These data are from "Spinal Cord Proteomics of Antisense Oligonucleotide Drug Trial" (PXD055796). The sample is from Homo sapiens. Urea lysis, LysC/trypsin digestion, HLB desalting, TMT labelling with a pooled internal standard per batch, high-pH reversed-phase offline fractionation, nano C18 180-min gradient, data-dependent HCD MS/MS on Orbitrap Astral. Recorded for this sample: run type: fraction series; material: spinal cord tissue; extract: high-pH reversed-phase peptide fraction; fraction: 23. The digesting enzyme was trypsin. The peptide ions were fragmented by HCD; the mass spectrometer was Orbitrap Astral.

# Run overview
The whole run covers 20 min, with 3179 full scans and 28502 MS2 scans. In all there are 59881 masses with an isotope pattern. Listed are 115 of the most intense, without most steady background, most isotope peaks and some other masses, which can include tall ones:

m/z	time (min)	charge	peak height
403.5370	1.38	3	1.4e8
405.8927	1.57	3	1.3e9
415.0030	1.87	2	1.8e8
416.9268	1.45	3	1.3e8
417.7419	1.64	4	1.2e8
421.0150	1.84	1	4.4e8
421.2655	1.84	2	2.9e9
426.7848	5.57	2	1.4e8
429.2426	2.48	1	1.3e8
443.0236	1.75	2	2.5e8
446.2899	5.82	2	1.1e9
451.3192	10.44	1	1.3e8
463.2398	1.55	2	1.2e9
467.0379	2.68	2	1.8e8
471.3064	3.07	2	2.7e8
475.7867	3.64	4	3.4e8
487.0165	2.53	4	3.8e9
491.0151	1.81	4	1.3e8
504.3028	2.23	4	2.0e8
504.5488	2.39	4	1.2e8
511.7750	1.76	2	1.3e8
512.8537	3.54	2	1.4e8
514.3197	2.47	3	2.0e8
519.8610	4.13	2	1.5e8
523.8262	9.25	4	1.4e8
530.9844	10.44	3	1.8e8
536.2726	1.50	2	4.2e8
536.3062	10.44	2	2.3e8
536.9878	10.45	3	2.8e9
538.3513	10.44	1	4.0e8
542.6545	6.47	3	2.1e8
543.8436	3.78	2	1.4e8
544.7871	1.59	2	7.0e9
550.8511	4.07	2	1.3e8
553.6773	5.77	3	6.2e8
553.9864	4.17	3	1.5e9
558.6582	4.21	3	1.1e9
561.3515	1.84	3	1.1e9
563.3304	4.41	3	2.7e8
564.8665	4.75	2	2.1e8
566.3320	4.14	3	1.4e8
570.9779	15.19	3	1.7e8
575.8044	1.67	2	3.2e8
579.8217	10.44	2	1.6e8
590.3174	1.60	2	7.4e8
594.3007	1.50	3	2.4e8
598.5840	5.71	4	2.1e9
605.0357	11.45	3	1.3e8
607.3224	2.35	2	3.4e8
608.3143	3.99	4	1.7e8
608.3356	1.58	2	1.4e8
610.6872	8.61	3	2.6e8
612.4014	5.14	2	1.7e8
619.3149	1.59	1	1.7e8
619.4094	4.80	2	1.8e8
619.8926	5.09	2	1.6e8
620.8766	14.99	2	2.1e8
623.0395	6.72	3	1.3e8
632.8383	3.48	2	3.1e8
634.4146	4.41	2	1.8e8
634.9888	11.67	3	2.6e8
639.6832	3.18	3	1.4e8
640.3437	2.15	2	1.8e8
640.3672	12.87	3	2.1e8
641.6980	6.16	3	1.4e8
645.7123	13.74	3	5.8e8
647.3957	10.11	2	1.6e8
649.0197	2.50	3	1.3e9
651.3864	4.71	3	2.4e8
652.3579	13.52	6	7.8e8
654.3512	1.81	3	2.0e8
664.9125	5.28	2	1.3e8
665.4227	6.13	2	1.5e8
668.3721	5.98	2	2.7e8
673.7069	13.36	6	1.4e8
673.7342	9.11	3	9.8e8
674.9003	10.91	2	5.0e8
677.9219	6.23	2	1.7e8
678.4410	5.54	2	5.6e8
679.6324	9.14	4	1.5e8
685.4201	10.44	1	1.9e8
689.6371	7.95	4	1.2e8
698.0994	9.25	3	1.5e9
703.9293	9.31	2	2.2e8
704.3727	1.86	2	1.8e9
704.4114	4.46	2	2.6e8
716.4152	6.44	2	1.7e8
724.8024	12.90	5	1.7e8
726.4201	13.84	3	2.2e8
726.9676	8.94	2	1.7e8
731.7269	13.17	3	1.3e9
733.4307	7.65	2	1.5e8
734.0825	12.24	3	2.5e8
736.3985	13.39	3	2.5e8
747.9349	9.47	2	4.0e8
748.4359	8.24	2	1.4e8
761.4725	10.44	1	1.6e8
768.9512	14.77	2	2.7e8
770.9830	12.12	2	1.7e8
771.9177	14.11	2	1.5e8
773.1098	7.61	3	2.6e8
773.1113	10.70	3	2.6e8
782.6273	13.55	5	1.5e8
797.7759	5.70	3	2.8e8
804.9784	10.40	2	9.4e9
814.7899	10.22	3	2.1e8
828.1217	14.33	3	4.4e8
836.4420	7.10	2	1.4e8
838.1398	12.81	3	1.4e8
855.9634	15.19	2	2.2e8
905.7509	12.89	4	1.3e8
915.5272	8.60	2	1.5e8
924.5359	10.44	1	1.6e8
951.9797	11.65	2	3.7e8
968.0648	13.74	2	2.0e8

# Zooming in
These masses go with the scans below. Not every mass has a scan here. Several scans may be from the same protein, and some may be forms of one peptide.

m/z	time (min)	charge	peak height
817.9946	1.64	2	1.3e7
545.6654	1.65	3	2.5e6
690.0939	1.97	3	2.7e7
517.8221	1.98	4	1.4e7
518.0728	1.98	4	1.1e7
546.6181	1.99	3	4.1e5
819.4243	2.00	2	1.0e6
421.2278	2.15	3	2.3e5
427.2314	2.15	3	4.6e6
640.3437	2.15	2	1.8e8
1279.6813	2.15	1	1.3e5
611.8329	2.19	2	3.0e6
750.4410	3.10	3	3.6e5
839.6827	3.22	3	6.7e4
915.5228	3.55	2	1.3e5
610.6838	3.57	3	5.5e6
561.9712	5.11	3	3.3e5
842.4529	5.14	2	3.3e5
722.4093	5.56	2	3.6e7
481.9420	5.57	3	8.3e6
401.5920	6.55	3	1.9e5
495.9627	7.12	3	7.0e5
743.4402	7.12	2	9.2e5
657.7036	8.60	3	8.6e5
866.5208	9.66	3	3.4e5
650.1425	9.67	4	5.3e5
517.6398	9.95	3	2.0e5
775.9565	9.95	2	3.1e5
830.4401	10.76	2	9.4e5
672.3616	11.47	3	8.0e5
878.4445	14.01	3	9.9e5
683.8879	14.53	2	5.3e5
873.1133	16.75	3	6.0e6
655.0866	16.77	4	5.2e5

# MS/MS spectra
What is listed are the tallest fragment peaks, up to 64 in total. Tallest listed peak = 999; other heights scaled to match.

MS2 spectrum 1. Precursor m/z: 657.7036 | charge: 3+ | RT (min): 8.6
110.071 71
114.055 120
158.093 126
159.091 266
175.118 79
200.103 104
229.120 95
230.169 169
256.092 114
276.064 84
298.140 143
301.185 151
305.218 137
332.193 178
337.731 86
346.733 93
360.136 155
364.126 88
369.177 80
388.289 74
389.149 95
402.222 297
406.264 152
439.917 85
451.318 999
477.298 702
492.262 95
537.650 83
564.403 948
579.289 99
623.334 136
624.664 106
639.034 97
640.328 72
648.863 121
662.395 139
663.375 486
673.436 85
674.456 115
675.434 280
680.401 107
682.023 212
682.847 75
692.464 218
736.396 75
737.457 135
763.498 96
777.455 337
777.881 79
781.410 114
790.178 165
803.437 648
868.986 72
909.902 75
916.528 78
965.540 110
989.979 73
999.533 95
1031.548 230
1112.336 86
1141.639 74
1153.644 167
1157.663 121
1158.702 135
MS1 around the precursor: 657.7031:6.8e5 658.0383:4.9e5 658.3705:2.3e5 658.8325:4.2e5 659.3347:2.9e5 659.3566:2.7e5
Best hit: [+304.2071]-TAWRLDC[+57.0215]AQLK[+304.2071] with an M+1 precursor
Assignment confidence: 85%
Source protein: 2',3'-cyclic-nucleotide 3'-phosphodiesterase (CNP, P09543)
Explained peaks:
- imm. W, 159.091
- y3++, 346.733
- internal-C[+57.0215]AQ, 360.136
- internal-LDC[+57.0215], 389.149
- b1+, 406.264
- y1+, 451.318
- b2+, 477.298
- y2+, 564.403
- b3+, 663.375
- y3-NH3+, 675.434
- y3+, 692.464
- y4+, 763.498

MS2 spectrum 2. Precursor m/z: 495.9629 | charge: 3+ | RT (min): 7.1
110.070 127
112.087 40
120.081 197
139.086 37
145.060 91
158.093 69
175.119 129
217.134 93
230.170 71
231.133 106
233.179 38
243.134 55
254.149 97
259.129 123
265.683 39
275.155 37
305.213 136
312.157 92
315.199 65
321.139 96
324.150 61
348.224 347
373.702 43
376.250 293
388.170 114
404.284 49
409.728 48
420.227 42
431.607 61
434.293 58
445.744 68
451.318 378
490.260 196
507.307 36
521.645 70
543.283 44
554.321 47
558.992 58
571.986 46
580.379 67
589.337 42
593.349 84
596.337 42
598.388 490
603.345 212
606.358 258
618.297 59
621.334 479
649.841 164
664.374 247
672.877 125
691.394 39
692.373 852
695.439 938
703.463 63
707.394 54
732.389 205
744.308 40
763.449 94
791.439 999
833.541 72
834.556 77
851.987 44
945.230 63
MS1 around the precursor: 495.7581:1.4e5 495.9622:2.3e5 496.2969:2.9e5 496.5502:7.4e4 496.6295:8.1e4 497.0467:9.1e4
Best hit: [+304.2071]-AMGGAVPFK[+304.2071]
Assignment confidence: 99%
Source protein: Phosphoserine phosphatase (PSPH, P78330)
Explained peaks:
- imm. F, 120.081
- tag ion, 305.213
- y3++, 348.224
- b1+, 376.250
- y1-NH3+, 434.293
- y1+, 451.318
- y2-H2O+, 580.379
- y2+, 598.388
- b4+, 621.334
- a5+, 664.374
- b5+, 692.373
- y3+, 695.439
- a6+, 763.449
- b6+, 791.439

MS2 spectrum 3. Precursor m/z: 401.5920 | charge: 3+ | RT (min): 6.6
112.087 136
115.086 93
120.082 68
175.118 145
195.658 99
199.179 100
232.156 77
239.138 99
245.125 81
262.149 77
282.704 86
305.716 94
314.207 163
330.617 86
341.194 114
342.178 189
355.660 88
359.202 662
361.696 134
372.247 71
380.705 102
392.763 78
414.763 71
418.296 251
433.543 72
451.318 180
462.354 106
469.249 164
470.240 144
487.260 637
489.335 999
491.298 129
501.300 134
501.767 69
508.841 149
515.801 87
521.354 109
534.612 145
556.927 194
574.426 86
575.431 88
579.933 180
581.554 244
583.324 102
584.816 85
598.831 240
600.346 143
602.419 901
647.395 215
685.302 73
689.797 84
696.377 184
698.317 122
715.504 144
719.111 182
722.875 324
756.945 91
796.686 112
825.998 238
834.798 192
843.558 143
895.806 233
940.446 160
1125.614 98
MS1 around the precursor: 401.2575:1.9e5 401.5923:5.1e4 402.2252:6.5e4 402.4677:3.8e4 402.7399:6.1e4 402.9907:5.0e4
Best hit: [+304.2071]-LALIQPSR with an M+1 precursor
Assignment confidence: 99%
Source protein: Phosphoserine phosphatase (PSPH, P78330)
Explained peaks:
- imm. R-NH3, 112.087
- y1+, 175.118
- y2-NH3+, 245.125
- y2+, 262.149
- y3-H2O+, 341.194
- y3-NH3+, 342.178
- y3+, 359.202
- b1+, 418.296
- y4-H2O+, 469.249
- y4-NH3+, 470.240
- y4+, 487.260
- b2+, 489.335
- a3+, 574.426
- a3+ 13C, 575.431
- y5-NH3+, 583.324
- y5+, 600.346
- b3+, 602.419
- b4+, 715.504
- b5+, 843.558

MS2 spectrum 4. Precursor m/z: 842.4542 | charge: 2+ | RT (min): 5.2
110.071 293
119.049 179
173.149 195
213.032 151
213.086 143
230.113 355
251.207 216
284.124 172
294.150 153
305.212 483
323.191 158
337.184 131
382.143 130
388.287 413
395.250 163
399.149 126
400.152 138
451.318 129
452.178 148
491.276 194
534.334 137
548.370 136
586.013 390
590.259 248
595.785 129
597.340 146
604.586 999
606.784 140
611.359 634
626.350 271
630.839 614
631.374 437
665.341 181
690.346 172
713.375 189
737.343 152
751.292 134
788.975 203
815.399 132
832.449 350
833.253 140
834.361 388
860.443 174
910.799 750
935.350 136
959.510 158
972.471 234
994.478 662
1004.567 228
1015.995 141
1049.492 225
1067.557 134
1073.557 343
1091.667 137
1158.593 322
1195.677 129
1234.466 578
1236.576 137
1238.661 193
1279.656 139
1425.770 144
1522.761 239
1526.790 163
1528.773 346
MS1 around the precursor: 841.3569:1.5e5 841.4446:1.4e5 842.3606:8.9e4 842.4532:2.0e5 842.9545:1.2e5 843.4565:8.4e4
Best hit: [+304.2071]-TGYSFVNC[+57.0215]K[+304.2071]
Assignment confidence: 90%
Source protein: Elongation factor Ts, mitochondrial (TSFM, P43897)
Explained peaks:
- tag ion, 305.212
- y1+, 451.318
- b3+, 626.350
- b4+, 713.375
- a5+, 832.449
- b5+, 860.443
- b6+, 959.510
- b7+, 1073.557

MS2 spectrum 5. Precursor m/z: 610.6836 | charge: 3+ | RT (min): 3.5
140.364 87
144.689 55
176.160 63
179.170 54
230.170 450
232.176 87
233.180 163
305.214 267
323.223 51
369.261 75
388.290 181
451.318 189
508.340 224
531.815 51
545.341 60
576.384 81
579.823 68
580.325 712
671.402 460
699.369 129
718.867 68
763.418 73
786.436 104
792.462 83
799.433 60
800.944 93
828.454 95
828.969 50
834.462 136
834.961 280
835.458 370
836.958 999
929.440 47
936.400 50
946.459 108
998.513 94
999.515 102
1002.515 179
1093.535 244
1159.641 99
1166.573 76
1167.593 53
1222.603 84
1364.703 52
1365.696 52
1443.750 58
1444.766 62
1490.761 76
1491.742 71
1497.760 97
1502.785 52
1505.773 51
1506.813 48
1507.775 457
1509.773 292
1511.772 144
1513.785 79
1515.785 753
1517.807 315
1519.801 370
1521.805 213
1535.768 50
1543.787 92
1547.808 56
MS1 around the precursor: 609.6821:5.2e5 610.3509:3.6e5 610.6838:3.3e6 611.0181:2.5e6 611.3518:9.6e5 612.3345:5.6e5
Best hit: [+304.2071]-K[+304.2071]FC[+57.0215]DYGK[+304.2071]
Assignment confidence: 99%
Source protein: 2',3'-cyclic-nucleotide 3'-phosphodiesterase (CNP, P09543)
Explained peaks:
- tag ion, 305.214
- b1++, 369.261
- y1+, 451.318
- y2+, 508.340
- b4++, 580.325
- y3+, 671.402
- y4+, 786.436
- y5-NH3+, 929.440
- y5+, 946.459
- y6+, 1093.535
- b4+, 1159.641

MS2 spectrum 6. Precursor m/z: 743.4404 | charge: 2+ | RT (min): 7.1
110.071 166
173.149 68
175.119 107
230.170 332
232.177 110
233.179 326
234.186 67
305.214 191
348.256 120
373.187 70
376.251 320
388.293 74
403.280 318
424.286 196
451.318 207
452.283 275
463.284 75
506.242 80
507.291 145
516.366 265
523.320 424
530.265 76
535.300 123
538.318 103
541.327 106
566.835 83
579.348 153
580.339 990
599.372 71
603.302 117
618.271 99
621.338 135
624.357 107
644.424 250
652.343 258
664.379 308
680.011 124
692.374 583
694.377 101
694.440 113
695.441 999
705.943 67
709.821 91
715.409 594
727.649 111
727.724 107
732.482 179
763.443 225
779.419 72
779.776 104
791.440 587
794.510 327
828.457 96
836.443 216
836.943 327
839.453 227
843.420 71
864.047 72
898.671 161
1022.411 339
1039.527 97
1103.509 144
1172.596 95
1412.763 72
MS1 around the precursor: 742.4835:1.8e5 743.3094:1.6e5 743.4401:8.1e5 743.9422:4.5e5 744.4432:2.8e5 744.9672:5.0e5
Same neutral mass as scan 2, in a different charge state and at about the same time. Recurring here: that scan's b1+, b4+, b5+, b6+, y1+ and y3+.
Best hit: [+304.2071]-AMGGAVPFK[+304.2071]
Assignment confidence: 99%
Source protein: Phosphoserine phosphatase (PSPH, P78330)
Explained peaks:
- tag ion, 305.214
- a1+, 348.256
- b1+, 376.251
- y1+, 451.318
- b2+, 507.291
- b4+, 621.338
- a5+, 664.379
- b5+, 692.374
- y3+, 695.441
- a6+, 763.443
- b6+, 791.440
- y4+, 794.510

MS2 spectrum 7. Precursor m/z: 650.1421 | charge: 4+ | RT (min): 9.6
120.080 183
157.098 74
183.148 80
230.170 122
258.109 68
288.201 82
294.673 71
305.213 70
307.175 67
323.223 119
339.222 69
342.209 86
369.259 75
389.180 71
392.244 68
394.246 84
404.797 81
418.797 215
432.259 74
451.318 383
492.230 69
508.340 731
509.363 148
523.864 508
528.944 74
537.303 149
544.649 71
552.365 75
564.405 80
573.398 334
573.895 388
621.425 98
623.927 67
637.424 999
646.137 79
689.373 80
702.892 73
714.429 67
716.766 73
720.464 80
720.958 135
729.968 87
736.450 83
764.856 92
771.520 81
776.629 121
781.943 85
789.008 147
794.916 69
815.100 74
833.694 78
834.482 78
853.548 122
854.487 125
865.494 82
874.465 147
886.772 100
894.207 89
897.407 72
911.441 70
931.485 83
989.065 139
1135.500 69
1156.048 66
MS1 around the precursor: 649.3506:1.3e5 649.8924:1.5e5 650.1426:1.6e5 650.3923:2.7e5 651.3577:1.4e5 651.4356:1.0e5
Best hit: [+304.2071]-K[+304.2071]VPIVQPSFGAEDLGK[+304.2071]
Assignment confidence: 99%
Source protein: Dystonin (DST, Q03001)
Explained peaks:
- imm. F, 120.080
- internal-GAE, 258.109
- tag ion, 305.213
- b1++, 369.259
- internal-PSFG, 389.180
- b2++, 418.797
- y1+, 451.318
- y2+, 508.340
- b4++, 523.864
- b5++, 573.398
- b5++ 13C, 573.895
- y3+, 621.425
- b6++, 637.424
- b8-H2O++, 720.464
- b8-NH3++, 720.958
- y4+, 736.450
- y5+, 865.494
- b13++, 989.065

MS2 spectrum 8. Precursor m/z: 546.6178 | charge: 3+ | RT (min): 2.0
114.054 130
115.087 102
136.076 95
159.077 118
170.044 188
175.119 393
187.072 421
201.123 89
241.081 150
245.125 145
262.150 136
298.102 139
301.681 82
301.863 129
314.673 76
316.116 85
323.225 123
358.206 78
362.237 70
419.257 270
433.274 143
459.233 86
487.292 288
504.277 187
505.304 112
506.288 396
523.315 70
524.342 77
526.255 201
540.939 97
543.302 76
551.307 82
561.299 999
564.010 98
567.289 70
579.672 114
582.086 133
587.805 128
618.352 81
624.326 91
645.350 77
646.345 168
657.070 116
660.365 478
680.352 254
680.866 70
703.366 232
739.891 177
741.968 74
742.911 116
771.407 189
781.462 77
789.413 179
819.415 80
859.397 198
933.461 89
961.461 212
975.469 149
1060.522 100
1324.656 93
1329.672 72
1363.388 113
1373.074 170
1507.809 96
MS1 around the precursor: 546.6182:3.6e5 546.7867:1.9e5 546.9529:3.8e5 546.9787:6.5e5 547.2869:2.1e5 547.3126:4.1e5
Best hit: [+304.2071]-GGSR[+0.9840]GEEVGELSR
Assignment confidence: 85%
Source protein: 2',3'-cyclic-nucleotide 3'-phosphodiesterase (CNP, P09543)
Explained peaks:
- internal-GE-CO, 159.077
- y1+, 175.119
- internal-GE, 187.072
- internal-LS, 201.123
- y2-NH3+, 245.125
- y2+, 262.150
- internal-GEE-H2O, 298.102
- internal-GEE, 316.116
- y3-NH3+, 358.206
- b1+, 362.237
- b2+, 419.257
- y4+, 504.277
- b3+, 506.288
- parent-NH3+++, 540.939
- y5+, 561.299
- b4-NH3+, 646.345
- y6+, 660.365
- b5-NH3+, 703.366
- y7-H2O+, 771.407
- y7+, 789.413
- b7-NH3+, 961.461
- y9+, 975.469
- b8-NH3+, 1060.522

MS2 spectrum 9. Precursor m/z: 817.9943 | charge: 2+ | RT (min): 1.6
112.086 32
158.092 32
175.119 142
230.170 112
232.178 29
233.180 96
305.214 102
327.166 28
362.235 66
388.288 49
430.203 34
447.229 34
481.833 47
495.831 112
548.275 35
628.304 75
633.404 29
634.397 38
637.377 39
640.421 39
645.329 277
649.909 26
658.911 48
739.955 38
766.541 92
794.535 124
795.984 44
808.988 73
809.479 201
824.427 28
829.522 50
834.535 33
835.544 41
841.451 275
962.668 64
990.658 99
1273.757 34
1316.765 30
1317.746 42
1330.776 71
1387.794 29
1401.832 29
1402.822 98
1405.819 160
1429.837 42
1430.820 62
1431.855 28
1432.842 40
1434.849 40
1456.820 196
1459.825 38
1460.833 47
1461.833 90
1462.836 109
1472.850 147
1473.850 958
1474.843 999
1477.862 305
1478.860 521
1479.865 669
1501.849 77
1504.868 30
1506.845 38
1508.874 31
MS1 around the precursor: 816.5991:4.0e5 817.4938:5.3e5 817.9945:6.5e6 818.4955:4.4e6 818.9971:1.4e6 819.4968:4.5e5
Best hit: [+304.2071]-GK[+304.2071]PVPTQGSR
Assignment confidence: 99%
Source protein: 2',3'-cyclic-nucleotide 3'-phosphodiesterase (CNP, P09543)
Explained peaks:
- imm. R-NH3, 112.086
- y1-NH3+, 158.092
- y1+, 175.119
- tag ion, 305.214
- internal-PTQ, 327.166
- b1+, 362.235
- y4-NH3+, 430.203
- y4+, 447.229
- y5+, 548.275
- y6-NH3+, 628.304
- y9++, 637.377
- y6+, 645.329
- b7-H2O++, 649.909
- b7++, 658.911
- a2+, 766.541
- b2+, 794.535
- parent-H2O++, 808.988
- parent-NH3++, 809.479
- y8-NH3+, 824.427
- y8+, 841.451
- b4+, 990.658
- y9+, 1273.757

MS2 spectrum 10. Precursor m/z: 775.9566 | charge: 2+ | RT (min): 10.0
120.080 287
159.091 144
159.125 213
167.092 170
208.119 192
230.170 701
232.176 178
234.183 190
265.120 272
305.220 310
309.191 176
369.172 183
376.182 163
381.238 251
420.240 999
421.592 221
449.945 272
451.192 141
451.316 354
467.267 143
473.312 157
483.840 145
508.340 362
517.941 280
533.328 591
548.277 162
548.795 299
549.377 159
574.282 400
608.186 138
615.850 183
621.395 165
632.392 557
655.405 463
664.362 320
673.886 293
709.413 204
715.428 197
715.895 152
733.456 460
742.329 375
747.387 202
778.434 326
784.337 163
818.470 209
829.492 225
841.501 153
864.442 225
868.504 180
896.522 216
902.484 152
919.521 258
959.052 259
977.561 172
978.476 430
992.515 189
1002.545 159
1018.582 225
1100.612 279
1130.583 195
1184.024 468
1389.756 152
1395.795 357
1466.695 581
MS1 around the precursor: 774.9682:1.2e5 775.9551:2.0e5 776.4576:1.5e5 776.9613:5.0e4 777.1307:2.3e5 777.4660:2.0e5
Best hit: [+304.2071]-DLVTYFGK[+304.2071]
Assignment confidence: 99%
Source protein: 2',3'-cyclic-nucleotide 3'-phosphodiesterase (CNP, P09543)
Explained peaks:
- imm. F, 120.080
- b1+, 420.240
- y1+, 451.316
- y2+, 508.340
- b2+, 533.328
- b3+, 632.392
- y3+, 655.405
- b4-H2O+, 715.428
- b4+, 733.456
- y4+, 818.470
- a5+, 868.504
- b5+, 896.522
- y5-NH3+, 902.484
- y5+, 919.521
- y6+, 1018.582
- b7+, 1100.612

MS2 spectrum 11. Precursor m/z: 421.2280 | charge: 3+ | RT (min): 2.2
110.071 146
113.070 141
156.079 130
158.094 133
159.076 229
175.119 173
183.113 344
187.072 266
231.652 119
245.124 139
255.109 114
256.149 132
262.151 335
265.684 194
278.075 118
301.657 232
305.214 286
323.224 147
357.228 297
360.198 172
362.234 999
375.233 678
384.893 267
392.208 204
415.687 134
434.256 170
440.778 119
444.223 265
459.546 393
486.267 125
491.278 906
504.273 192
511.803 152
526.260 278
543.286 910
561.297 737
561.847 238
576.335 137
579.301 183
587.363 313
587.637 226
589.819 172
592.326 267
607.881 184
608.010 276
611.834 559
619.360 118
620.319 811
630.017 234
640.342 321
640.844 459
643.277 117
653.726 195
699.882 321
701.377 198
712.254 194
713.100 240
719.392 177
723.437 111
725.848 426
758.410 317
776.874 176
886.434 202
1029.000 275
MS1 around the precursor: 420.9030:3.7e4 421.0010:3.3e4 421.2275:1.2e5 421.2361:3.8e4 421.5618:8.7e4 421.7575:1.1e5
Best hit: unknown

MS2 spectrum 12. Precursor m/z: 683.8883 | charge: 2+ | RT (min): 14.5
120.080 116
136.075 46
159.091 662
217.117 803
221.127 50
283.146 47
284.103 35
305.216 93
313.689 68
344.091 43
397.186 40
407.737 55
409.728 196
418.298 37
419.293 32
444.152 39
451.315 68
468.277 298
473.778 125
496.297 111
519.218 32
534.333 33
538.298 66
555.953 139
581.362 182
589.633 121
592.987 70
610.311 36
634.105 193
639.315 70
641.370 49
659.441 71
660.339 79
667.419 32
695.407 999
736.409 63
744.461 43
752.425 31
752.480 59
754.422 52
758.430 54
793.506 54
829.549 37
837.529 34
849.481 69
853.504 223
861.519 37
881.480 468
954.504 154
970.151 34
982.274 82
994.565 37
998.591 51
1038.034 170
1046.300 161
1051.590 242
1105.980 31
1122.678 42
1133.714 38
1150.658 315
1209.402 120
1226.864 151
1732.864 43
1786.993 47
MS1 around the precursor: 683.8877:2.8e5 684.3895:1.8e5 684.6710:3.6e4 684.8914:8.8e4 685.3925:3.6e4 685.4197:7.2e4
Best hit: [+304.2071]-YLNWIGVPT
Assignment confidence: 99%
Source protein: 6-phosphofructo-2-kinase/fructose-2,6-bisphosphatase 2 (PFKFB2, O60825) (or a close relative)
Explained peaks:
- imm. Y, 136.075
- imm. W, 159.091
- y2+, 217.117
- tag ion, 305.216
- b1+, 468.277
- b2+, 581.362
- a3+, 667.419
- b3+, 695.407
- b4+, 881.480
- b5+, 994.565
- b6+, 1051.590
- b7+, 1150.658

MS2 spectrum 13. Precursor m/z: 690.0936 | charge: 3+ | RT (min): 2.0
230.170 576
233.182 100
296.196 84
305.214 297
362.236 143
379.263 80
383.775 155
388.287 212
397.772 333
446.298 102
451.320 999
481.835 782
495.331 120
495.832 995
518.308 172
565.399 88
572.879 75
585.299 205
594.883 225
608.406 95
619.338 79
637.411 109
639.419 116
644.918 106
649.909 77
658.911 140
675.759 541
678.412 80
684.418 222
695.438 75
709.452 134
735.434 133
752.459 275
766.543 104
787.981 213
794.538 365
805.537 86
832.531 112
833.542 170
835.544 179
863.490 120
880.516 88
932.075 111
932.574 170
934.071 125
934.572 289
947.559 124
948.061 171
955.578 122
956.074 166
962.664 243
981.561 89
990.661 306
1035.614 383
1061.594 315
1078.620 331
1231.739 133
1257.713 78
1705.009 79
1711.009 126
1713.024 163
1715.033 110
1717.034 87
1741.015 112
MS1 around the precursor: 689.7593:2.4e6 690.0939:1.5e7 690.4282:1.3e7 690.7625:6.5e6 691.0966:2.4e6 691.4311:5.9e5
Relative to scan 9, this peptide measures about 433.28 Da heavier. Shared peaks include that scan's b1+, b2+, b4+ and b7++. Moved by the same mass: that scan's y1+ to 608.406 (y2+ here), y4+ to 880.516 (y5+ here), y5+ to 981.561 (y6+ here), y6+ to 1078.620 (y7+ here).
Best hit: [+304.2071]-GK[+304.2071]PVPTQGSR[+0.9840]K[+304.2071]
Assignment confidence: 90%
Source protein: 2',3'-cyclic-nucleotide 3'-phosphodiesterase (CNP, P09543)
Explained peaks:
- y2-NH3++, 296.196
- tag ion, 305.214
- b1+, 362.236
- b2++, 397.772
- b3++, 446.298
- y1+, 451.320
- b4++, 495.832
- b6++, 594.883
- y2+, 608.406
- b7-H2O++, 649.909
- b7++, 658.911
- y3-NH3+, 678.412
- parent-NH3+++, 684.418
- y3+, 695.438
- y4-NH3+, 735.434
- y4+, 752.459
- a2+, 766.543
- b2+, 794.538
- y5-NH3+, 863.490
- y5+, 880.516
- a4+, 962.664
- y6+, 981.561
- b4+, 990.661
- y7-NH3+, 1061.594
- y7+, 1078.620
- y9-NH3+, 1257.713

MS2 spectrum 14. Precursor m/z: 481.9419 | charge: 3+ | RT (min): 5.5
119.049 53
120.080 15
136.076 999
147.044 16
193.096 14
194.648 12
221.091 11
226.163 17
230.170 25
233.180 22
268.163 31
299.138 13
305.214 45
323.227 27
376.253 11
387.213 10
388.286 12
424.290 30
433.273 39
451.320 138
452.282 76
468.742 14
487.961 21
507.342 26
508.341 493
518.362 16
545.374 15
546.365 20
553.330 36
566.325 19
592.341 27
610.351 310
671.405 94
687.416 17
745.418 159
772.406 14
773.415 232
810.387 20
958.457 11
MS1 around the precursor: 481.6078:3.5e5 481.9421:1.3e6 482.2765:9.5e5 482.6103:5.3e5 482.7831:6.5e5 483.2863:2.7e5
Best hit: [+304.2071]-FTGYYGK[+304.2071]
Assignment confidence: 99%
Source protein: 2',3'-cyclic-nucleotide 3'-phosphodiesterase (CNP, P09543)
Explained peaks:
- imm. F, 120.080
- imm. Y, 136.076
- internal-GY-CO, 193.096
- internal-GY, 221.091
- y1++, 226.163
- tag ion, 305.214
- a1+, 424.290
- y1+, 451.320
- b1+, 452.282
- y2+, 508.341
- b2+, 553.330
- b3-H2O+, 592.341
- b3+, 610.351
- y3+, 671.405
- a4+, 745.418
- b4+, 773.415

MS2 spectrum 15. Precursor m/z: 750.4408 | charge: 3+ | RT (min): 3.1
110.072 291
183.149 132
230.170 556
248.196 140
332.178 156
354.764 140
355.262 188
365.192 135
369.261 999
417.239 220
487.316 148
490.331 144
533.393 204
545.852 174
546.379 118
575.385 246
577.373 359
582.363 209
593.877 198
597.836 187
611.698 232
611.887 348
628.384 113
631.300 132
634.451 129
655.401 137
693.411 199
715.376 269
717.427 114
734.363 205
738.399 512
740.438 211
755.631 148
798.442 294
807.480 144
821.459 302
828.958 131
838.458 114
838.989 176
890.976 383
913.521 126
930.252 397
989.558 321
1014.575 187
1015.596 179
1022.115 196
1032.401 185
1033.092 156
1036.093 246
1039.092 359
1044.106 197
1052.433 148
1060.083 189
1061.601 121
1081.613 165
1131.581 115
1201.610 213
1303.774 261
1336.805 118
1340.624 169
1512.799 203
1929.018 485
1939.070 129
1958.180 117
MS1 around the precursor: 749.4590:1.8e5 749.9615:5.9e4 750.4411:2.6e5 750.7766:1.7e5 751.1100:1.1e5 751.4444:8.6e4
Best hit: [+304.2071]-K[+304.2071]PLTSSSAAPQRPIST
Assignment confidence: 99%
Source protein: Microtubule-associated protein RP/EB family member 1 (MAPRE1, Q15691)
Explained peaks:
- b1++, 369.261
- y4+, 417.239
- b6++, 611.887
- b7++, 655.401
- b9-H2O++, 717.427
- y7+, 798.442
- b11++, 838.989
- b14++, 1022.115
- y12+, 1201.610
- y15+, 1512.799

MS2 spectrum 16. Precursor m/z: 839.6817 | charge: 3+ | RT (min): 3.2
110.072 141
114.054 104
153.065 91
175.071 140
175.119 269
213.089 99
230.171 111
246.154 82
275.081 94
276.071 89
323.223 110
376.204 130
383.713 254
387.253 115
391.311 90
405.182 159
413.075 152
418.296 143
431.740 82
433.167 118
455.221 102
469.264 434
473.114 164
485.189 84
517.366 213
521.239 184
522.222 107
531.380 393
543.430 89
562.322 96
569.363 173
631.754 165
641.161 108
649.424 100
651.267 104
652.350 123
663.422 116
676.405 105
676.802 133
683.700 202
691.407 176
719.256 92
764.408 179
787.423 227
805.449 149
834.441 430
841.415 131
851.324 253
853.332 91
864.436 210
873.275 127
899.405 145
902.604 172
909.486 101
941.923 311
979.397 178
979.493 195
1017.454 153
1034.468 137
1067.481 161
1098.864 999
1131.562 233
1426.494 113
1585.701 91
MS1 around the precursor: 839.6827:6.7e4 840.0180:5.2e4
Best hit: [+304.2071]-LLC[+57.0215]NGDNDC[+57.0215]GDQSDEANC[+57.0215]R
Assignment confidence: 90%
Source protein: Complement component C8 beta chain (C8B, P07358)
Explained peaks:
- y1+, 175.119
- b1+, 418.296
- b2+, 531.380
- a3+, 663.422
- b3+, 691.407
- b4+, 805.449
- y7+, 851.324
- y8+, 979.397
- y12+, 1426.494

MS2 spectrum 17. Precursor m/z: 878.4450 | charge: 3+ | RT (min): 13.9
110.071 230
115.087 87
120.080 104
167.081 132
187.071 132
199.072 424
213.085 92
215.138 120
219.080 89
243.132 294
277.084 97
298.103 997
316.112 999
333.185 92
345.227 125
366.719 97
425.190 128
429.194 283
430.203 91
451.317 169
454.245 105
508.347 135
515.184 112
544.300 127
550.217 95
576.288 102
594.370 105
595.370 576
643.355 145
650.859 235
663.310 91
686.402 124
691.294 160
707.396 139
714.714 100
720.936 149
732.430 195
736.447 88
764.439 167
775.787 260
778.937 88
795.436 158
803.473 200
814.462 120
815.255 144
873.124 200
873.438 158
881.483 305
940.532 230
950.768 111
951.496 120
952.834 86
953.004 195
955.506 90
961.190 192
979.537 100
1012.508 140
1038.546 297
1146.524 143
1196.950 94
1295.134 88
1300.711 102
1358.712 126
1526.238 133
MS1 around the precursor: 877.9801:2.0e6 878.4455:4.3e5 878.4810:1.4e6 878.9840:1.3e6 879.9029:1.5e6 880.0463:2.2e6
Best hit: [+42.0106]-GSELETAM[+15.9949]ETLINVFHAHSGK[+304.2071]
Assignment confidence: 99%
Source protein: Protein S100-A1 (S100A1, P23297)
Explained peaks:
- imm. H, 110.071
- imm. F, 120.080
- b2+, 187.071
- internal-TL, 215.138
- internal-AM[+15.9949], 219.080
- internal-EL, 243.132
- internal-M[+15.9949]E, 277.084
- b3-H2O+, 298.103
- b3+, 316.112
- y4++, 366.719
- b4+, 429.194
- y1+, 451.317
- y2+, 508.347
- y7++, 544.300
- y3+, 595.370
- y9++, 650.859
- y10++, 707.396
- y4+, 732.430
- y5+, 803.473
- y12++, 814.462
- y6+, 940.532
- y16++, 1038.546
- y9+, 1300.711

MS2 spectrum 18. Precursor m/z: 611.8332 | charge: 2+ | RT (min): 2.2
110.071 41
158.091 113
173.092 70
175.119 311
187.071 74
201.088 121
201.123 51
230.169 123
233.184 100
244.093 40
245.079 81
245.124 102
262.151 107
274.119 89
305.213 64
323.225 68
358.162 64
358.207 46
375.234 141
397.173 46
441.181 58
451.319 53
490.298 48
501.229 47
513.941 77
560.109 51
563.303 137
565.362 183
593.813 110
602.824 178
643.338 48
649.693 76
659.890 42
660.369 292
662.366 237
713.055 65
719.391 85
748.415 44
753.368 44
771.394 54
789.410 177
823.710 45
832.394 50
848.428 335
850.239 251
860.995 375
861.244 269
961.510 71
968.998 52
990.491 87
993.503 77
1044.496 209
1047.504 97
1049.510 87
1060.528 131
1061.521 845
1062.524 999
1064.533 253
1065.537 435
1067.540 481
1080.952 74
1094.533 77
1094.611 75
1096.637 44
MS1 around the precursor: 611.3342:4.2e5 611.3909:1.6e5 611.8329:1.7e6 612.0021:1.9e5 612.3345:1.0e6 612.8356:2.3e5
Compared with scan 8, this peptide measures about 415.18 Da lighter. Recurring here: scan 8's y1+, y2+, y6+ and y7+.
Best hit: [+304.2071]-EEVGELSR
Assignment confidence: 99%
Source protein: 2',3'-cyclic-nucleotide 3'-phosphodiesterase (CNP, P09543)
Explained peaks:
- y1-NH3+, 158.091
- y1+, 175.119
- y2-NH3+, 245.124
- y2+, 262.151
- tag ion, 305.213
- y3-NH3+, 358.207
- y3+, 375.234
- b2+, 563.303
- parent-H2O++, 602.824
- y6-NH3+, 643.338
- y6+, 660.369
- b3+, 662.366
- b4+, 719.391
- y7-H2O+, 771.394
- y7+, 789.410
- b5+, 848.428
- b6+, 961.510

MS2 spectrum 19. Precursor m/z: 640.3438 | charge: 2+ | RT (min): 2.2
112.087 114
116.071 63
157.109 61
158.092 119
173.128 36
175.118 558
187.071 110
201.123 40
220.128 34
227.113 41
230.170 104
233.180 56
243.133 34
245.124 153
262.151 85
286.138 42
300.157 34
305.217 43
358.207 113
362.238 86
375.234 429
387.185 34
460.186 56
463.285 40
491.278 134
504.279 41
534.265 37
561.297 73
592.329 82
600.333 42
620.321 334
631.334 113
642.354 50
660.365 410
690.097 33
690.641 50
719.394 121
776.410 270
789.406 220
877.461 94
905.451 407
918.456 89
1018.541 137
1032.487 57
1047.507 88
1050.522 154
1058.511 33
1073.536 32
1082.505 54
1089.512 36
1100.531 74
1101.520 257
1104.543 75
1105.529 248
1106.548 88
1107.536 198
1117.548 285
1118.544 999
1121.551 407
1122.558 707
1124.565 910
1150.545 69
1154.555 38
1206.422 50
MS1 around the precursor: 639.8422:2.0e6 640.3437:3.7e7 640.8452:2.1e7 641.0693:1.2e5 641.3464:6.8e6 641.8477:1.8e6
Relative to scan 18, this peptide measures about 57.02 Da heavier. The peaks in common include scan 18's y1+, y2+, y3+, y6+ and y7+. Moved by the same mass: scan 18's b2+ to 620.321 (b3+ here), b3+ to 719.394 (b4+ here), b4+ to 776.410 (b5+ here), b5+ to 905.451 (b6+ here), b6+ to 1018.541 (b7+ here).
Best hit: [+304.2071]-GEEVGELSR
Assignment confidence: 99%
Source protein: 2',3'-cyclic-nucleotide 3'-phosphodiesterase (CNP, P09543)
Explained peaks:
- imm. R-NH3, 112.087
- y1-H2O+, 157.109
- y1-NH3+, 158.092
- internal-LS-CO, 173.128
- y1+, 175.118
- internal-GE, 187.071
- internal-LS, 201.123
- internal-EL, 243.133
- y2-NH3+, 245.124
- y2+, 262.151
- internal-EVG, 286.138
- internal-GEL, 300.157
- y3-NH3+, 358.207
- b1+, 362.238
- y3+, 375.234
- internal-GELS, 387.185
- a2+, 463.285
- b2+, 491.278
- y4+, 504.279
- y5+, 561.297
- a3+, 592.329
- b3+, 620.321
- parent-H2O++, 631.334
- y6-H2O+, 642.354
- y6+, 660.365
- b4+, 719.394
- b5+, 776.410
- y7+, 789.406
- a6+, 877.461
- b6+, 905.451
- y8+, 918.456
- b7+, 1018.541

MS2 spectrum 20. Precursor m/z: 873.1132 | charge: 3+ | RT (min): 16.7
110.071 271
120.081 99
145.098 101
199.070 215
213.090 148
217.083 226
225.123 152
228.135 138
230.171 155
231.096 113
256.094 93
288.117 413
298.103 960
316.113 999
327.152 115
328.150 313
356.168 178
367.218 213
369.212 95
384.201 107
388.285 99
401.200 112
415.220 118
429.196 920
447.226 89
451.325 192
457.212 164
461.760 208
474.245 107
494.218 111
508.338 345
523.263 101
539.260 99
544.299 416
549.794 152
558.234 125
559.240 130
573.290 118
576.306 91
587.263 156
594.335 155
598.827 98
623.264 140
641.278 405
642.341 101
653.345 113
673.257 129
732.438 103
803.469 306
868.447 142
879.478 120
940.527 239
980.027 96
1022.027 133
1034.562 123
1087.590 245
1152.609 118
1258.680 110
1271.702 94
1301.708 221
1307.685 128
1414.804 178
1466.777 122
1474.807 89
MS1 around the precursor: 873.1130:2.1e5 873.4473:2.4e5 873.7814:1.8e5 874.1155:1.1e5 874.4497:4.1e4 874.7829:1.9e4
Compared with scan 17, the neutral mass is about 16.00 Da lighter. Recurring here: that scan's b3+, b4+, y1+, y2+, y4+, y5+, y6+ and y7++.
Best hit: [+42.0106]-GSELETAMETLINVFHAHSGK[+304.2071]
Assignment confidence: 99%
Source protein: Protein S100-A1 (S100A1, P23297)
Explained peaks:
- imm. H, 110.071
- imm. F, 120.081
- internal-SE-H2O, 199.070
- internal-SE, 217.083
- internal-IN, 228.135
- internal-ET, 231.096
- a3+, 288.117
- b3-H2O+, 298.103
- b3+, 316.113
- internal-FHA, 356.168
- internal-VFH, 384.201
- a4+, 401.200
- internal-LETA, 415.220
- b4+, 429.196
- y1+, 451.325
- y6-H2O++, 461.760
- y2+, 508.338
- y7++, 544.299
- b5+, 558.234
- b6-H2O+, 641.278
- y9-NH3++, 642.341
- y4+, 732.438
- y5+, 803.469
- y6+, 940.527
- y15++, 980.027
- y16-NH3++, 1022.027
- y7+, 1087.590

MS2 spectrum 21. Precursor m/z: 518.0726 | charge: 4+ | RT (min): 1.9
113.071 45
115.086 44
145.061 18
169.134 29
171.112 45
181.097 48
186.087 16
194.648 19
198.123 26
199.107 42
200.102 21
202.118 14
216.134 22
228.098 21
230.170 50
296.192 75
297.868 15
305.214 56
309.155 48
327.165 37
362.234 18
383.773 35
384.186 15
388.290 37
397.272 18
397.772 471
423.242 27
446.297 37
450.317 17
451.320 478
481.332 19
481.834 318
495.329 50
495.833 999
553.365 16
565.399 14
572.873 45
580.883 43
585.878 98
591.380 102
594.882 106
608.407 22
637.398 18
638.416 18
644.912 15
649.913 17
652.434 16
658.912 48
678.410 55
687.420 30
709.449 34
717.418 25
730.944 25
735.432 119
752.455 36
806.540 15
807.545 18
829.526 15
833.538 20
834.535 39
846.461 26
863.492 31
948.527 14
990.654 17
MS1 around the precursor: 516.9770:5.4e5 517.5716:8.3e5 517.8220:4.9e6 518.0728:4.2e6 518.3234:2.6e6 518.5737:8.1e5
Best hit: [+304.2071]-GK[+304.2071]PVPTQ[+0.9840]GSRK[+304.2071] with an M+1 precursor
Assignment confidence: 65%
Next best: [+304.2071]-GK[+304.2071]PVPTQGSRK[+304.2071] with an M+2 precursor (20%)
Source protein: 2',3'-cyclic-nucleotide 3'-phosphodiesterase (CNP, P09543)
Explained peaks (first sequence):
- internal-GS, 145.061
- internal-PT-CO, 171.112
- internal-PT-H2O, 181.097
- internal-PT, 199.107
- tag ion, 305.214
- b1+, 362.234
- b2++, 397.772
- b3++, 446.297
- y1+, 451.320
- b4++, 495.833
- b6-H2O++, 585.878
- b6++, 594.882
- y5-NH3+, 863.492
- b4+, 990.654

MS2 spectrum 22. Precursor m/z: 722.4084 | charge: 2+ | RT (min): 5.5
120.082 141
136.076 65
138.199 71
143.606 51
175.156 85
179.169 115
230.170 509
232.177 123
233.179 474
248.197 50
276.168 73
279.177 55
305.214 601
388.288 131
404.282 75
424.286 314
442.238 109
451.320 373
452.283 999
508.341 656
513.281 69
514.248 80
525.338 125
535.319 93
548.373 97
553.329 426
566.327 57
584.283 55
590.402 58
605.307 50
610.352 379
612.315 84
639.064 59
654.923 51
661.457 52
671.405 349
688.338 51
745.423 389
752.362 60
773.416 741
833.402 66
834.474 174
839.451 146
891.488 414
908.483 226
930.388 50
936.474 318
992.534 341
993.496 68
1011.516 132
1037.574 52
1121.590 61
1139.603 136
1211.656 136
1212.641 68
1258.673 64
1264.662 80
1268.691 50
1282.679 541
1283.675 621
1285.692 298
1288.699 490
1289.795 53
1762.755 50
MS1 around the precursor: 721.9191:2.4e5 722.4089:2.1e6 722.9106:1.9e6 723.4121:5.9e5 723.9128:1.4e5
The same neutral mass as scan 14, at another charge and at about the same time. Shared peaks include that scan's b1+, b2+, b3+, b4+, y1+, y2+ and y3+.
Best hit: [+304.2071]-FTGYYGK[+304.2071]
Assignment confidence: 99%
Source protein: 2',3'-cyclic-nucleotide 3'-phosphodiesterase (CNP, P09543)
Explained peaks:
- imm. F, 120.082
- imm. Y, 136.076
- tag ion, 305.214
- a1+, 424.286
- y1+, 451.320
- b1+, 452.283
- y2+, 508.341
- a2+, 525.338
- b2-H2O+, 535.319
- b2+, 553.329
- b3+, 610.352
- y3+, 671.405
- a4+, 745.423
- b4+, 773.416
- y4+, 834.474
- y5+, 891.488
- a5+, 908.483
- b5+, 936.474
- y6+, 992.534
- b6+, 993.496

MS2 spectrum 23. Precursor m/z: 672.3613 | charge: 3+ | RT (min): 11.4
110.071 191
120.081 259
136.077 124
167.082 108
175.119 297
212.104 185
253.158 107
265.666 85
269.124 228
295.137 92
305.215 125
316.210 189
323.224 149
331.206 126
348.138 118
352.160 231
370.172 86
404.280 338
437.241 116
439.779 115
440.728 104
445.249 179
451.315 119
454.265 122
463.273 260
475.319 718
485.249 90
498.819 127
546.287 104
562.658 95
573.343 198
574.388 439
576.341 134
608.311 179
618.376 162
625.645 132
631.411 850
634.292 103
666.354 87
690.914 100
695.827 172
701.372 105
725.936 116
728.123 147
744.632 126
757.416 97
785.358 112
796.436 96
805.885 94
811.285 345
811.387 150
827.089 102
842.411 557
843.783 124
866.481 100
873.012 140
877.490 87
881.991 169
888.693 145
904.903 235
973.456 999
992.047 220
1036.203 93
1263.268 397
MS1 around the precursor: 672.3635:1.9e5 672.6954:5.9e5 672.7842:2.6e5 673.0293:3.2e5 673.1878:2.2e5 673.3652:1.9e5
Best hit: [+304.2071]-VAVGPNTVMSFYNGVR
Assignment confidence: 99%
Source protein: Histone-lysine N-methyltransferase SETD7 (SETD7, Q8WTS6)
Explained peaks:
- imm. F, 120.081
- imm. Y, 136.077
- y1+, 175.119
- internal-GPN, 269.124
- tag ion, 305.215
- y3+, 331.206
- internal-GPNT, 370.172
- b1+, 404.280
- y4+, 445.249
- b2+, 475.319
- b3+, 574.388
- y5+, 608.311
- b4+, 631.411
- parent-H2O+++, 666.354
- y7+, 842.411
- y8+, 973.456

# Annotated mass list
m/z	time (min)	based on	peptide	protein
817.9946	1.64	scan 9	[+304.2071]-GK[+304.2071]PVPTQGSR	CNP
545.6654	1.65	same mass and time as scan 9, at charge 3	[+304.2071]-GK[+304.2071]PVPTQGSR	CNP
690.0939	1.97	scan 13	[+304.2071]-GK[+304.2071]PVPTQGSR[+0.9840]K[+304.2071]	CNP
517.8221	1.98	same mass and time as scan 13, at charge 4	[+304.2071]-GK[+304.2071]PVPTQGSR[+0.9840]K[+304.2071]	CNP
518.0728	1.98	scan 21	[+304.2071]-GK[+304.2071]PVPTQ[+0.9840]GSRK[+304.2071] with an M+1 precursor (uncertain)	CNP
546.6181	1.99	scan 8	[+304.2071]-GGSR[+0.9840]GEEVGELSR	CNP
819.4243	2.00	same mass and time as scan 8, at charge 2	[+304.2071]-GGSR[+0.9840]GEEVGELSR	CNP
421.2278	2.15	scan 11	not assigned	-
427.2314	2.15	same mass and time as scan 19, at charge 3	[+304.2071]-GEEVGELSR	CNP
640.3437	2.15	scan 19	[+304.2071]-GEEVGELSR	CNP
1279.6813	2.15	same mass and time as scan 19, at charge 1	[+304.2071]-GEEVGELSR	CNP
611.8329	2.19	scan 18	[+304.2071]-EEVGELSR	CNP
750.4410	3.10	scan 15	[+304.2071]-K[+304.2071]PLTSSSAAPQRPIST	MAPRE1
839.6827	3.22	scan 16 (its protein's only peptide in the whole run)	[+304.2071]-LLC[+57.0215]NGDNDC[+57.0215]GDQSDEANC[+57.0215]R	C8B (rests on one peptide)
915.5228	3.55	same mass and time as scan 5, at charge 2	[+304.2071]-K[+304.2071]FC[+57.0215]DYGK[+304.2071]	CNP
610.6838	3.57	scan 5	[+304.2071]-K[+304.2071]FC[+57.0215]DYGK[+304.2071]	CNP
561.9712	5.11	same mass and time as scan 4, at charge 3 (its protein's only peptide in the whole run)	[+304.2071]-TGYSFVNC[+57.0215]K[+304.2071]	TSFM (rests on one peptide)
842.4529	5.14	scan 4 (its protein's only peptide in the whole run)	[+304.2071]-TGYSFVNC[+57.0215]K[+304.2071]	TSFM (rests on one peptide)
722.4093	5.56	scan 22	[+304.2071]-FTGYYGK[+304.2071]	CNP
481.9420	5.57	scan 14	[+304.2071]-FTGYYGK[+304.2071]	CNP
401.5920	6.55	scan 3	[+304.2071]-LALIQPSR with an M+1 precursor	PSPH
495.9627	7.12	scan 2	[+304.2071]-AMGGAVPFK[+304.2071]	PSPH
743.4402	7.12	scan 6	[+304.2071]-AMGGAVPFK[+304.2071]	PSPH
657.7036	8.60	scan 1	[+304.2071]-TAWRLDC[+57.0215]AQLK[+304.2071] with an M+1 precursor	CNP
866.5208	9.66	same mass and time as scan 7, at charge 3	[+304.2071]-K[+304.2071]VPIVQPSFGAEDLGK[+304.2071]	DST
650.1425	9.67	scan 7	[+304.2071]-K[+304.2071]VPIVQPSFGAEDLGK[+304.2071]	DST
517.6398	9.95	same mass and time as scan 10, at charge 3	[+304.2071]-DLVTYFGK[+304.2071]	CNP
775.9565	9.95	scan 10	[+304.2071]-DLVTYFGK[+304.2071]	CNP
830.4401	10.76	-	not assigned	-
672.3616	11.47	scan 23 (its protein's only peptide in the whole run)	[+304.2071]-VAVGPNTVMSFYNGVR	SETD7 (rests on one peptide)
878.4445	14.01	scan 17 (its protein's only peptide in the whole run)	[+42.0106]-GSELETAM[+15.9949]ETLINVFHAHSGK[+304.2071]	S100A1 (rests on one peptide)
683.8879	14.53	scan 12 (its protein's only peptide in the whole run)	[+304.2071]-YLNWIGVPT	PFKFB2 (or a close relative) (rests on one peptide)
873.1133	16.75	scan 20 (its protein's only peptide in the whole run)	[+42.0106]-GSELETAMETLINVFHAHSGK[+304.2071]	S100A1 (rests on one peptide)
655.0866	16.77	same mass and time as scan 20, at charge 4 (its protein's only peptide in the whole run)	[+42.0106]-GSELETAMETLINVFHAHSGK[+304.2071]	S100A1 (rests on one peptide)

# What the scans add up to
- Scans 1, 5, 8, 9, 10, 13, 14, 18, 19, 21 and 22: 9 peptides of 2',3'-cyclic-nucleotide 3'-phosphodiesterase (CNP, P09543). These scans cover residues 152-162, 237-244, 255-261, 357-369 and 394-411 of its 421 residues.
- Scans 2, 3 and 6: 2 peptides of Phosphoserine phosphatase (PSPH, P78330). These scans cover residues 51-59 and 66-73 of its 225 residues.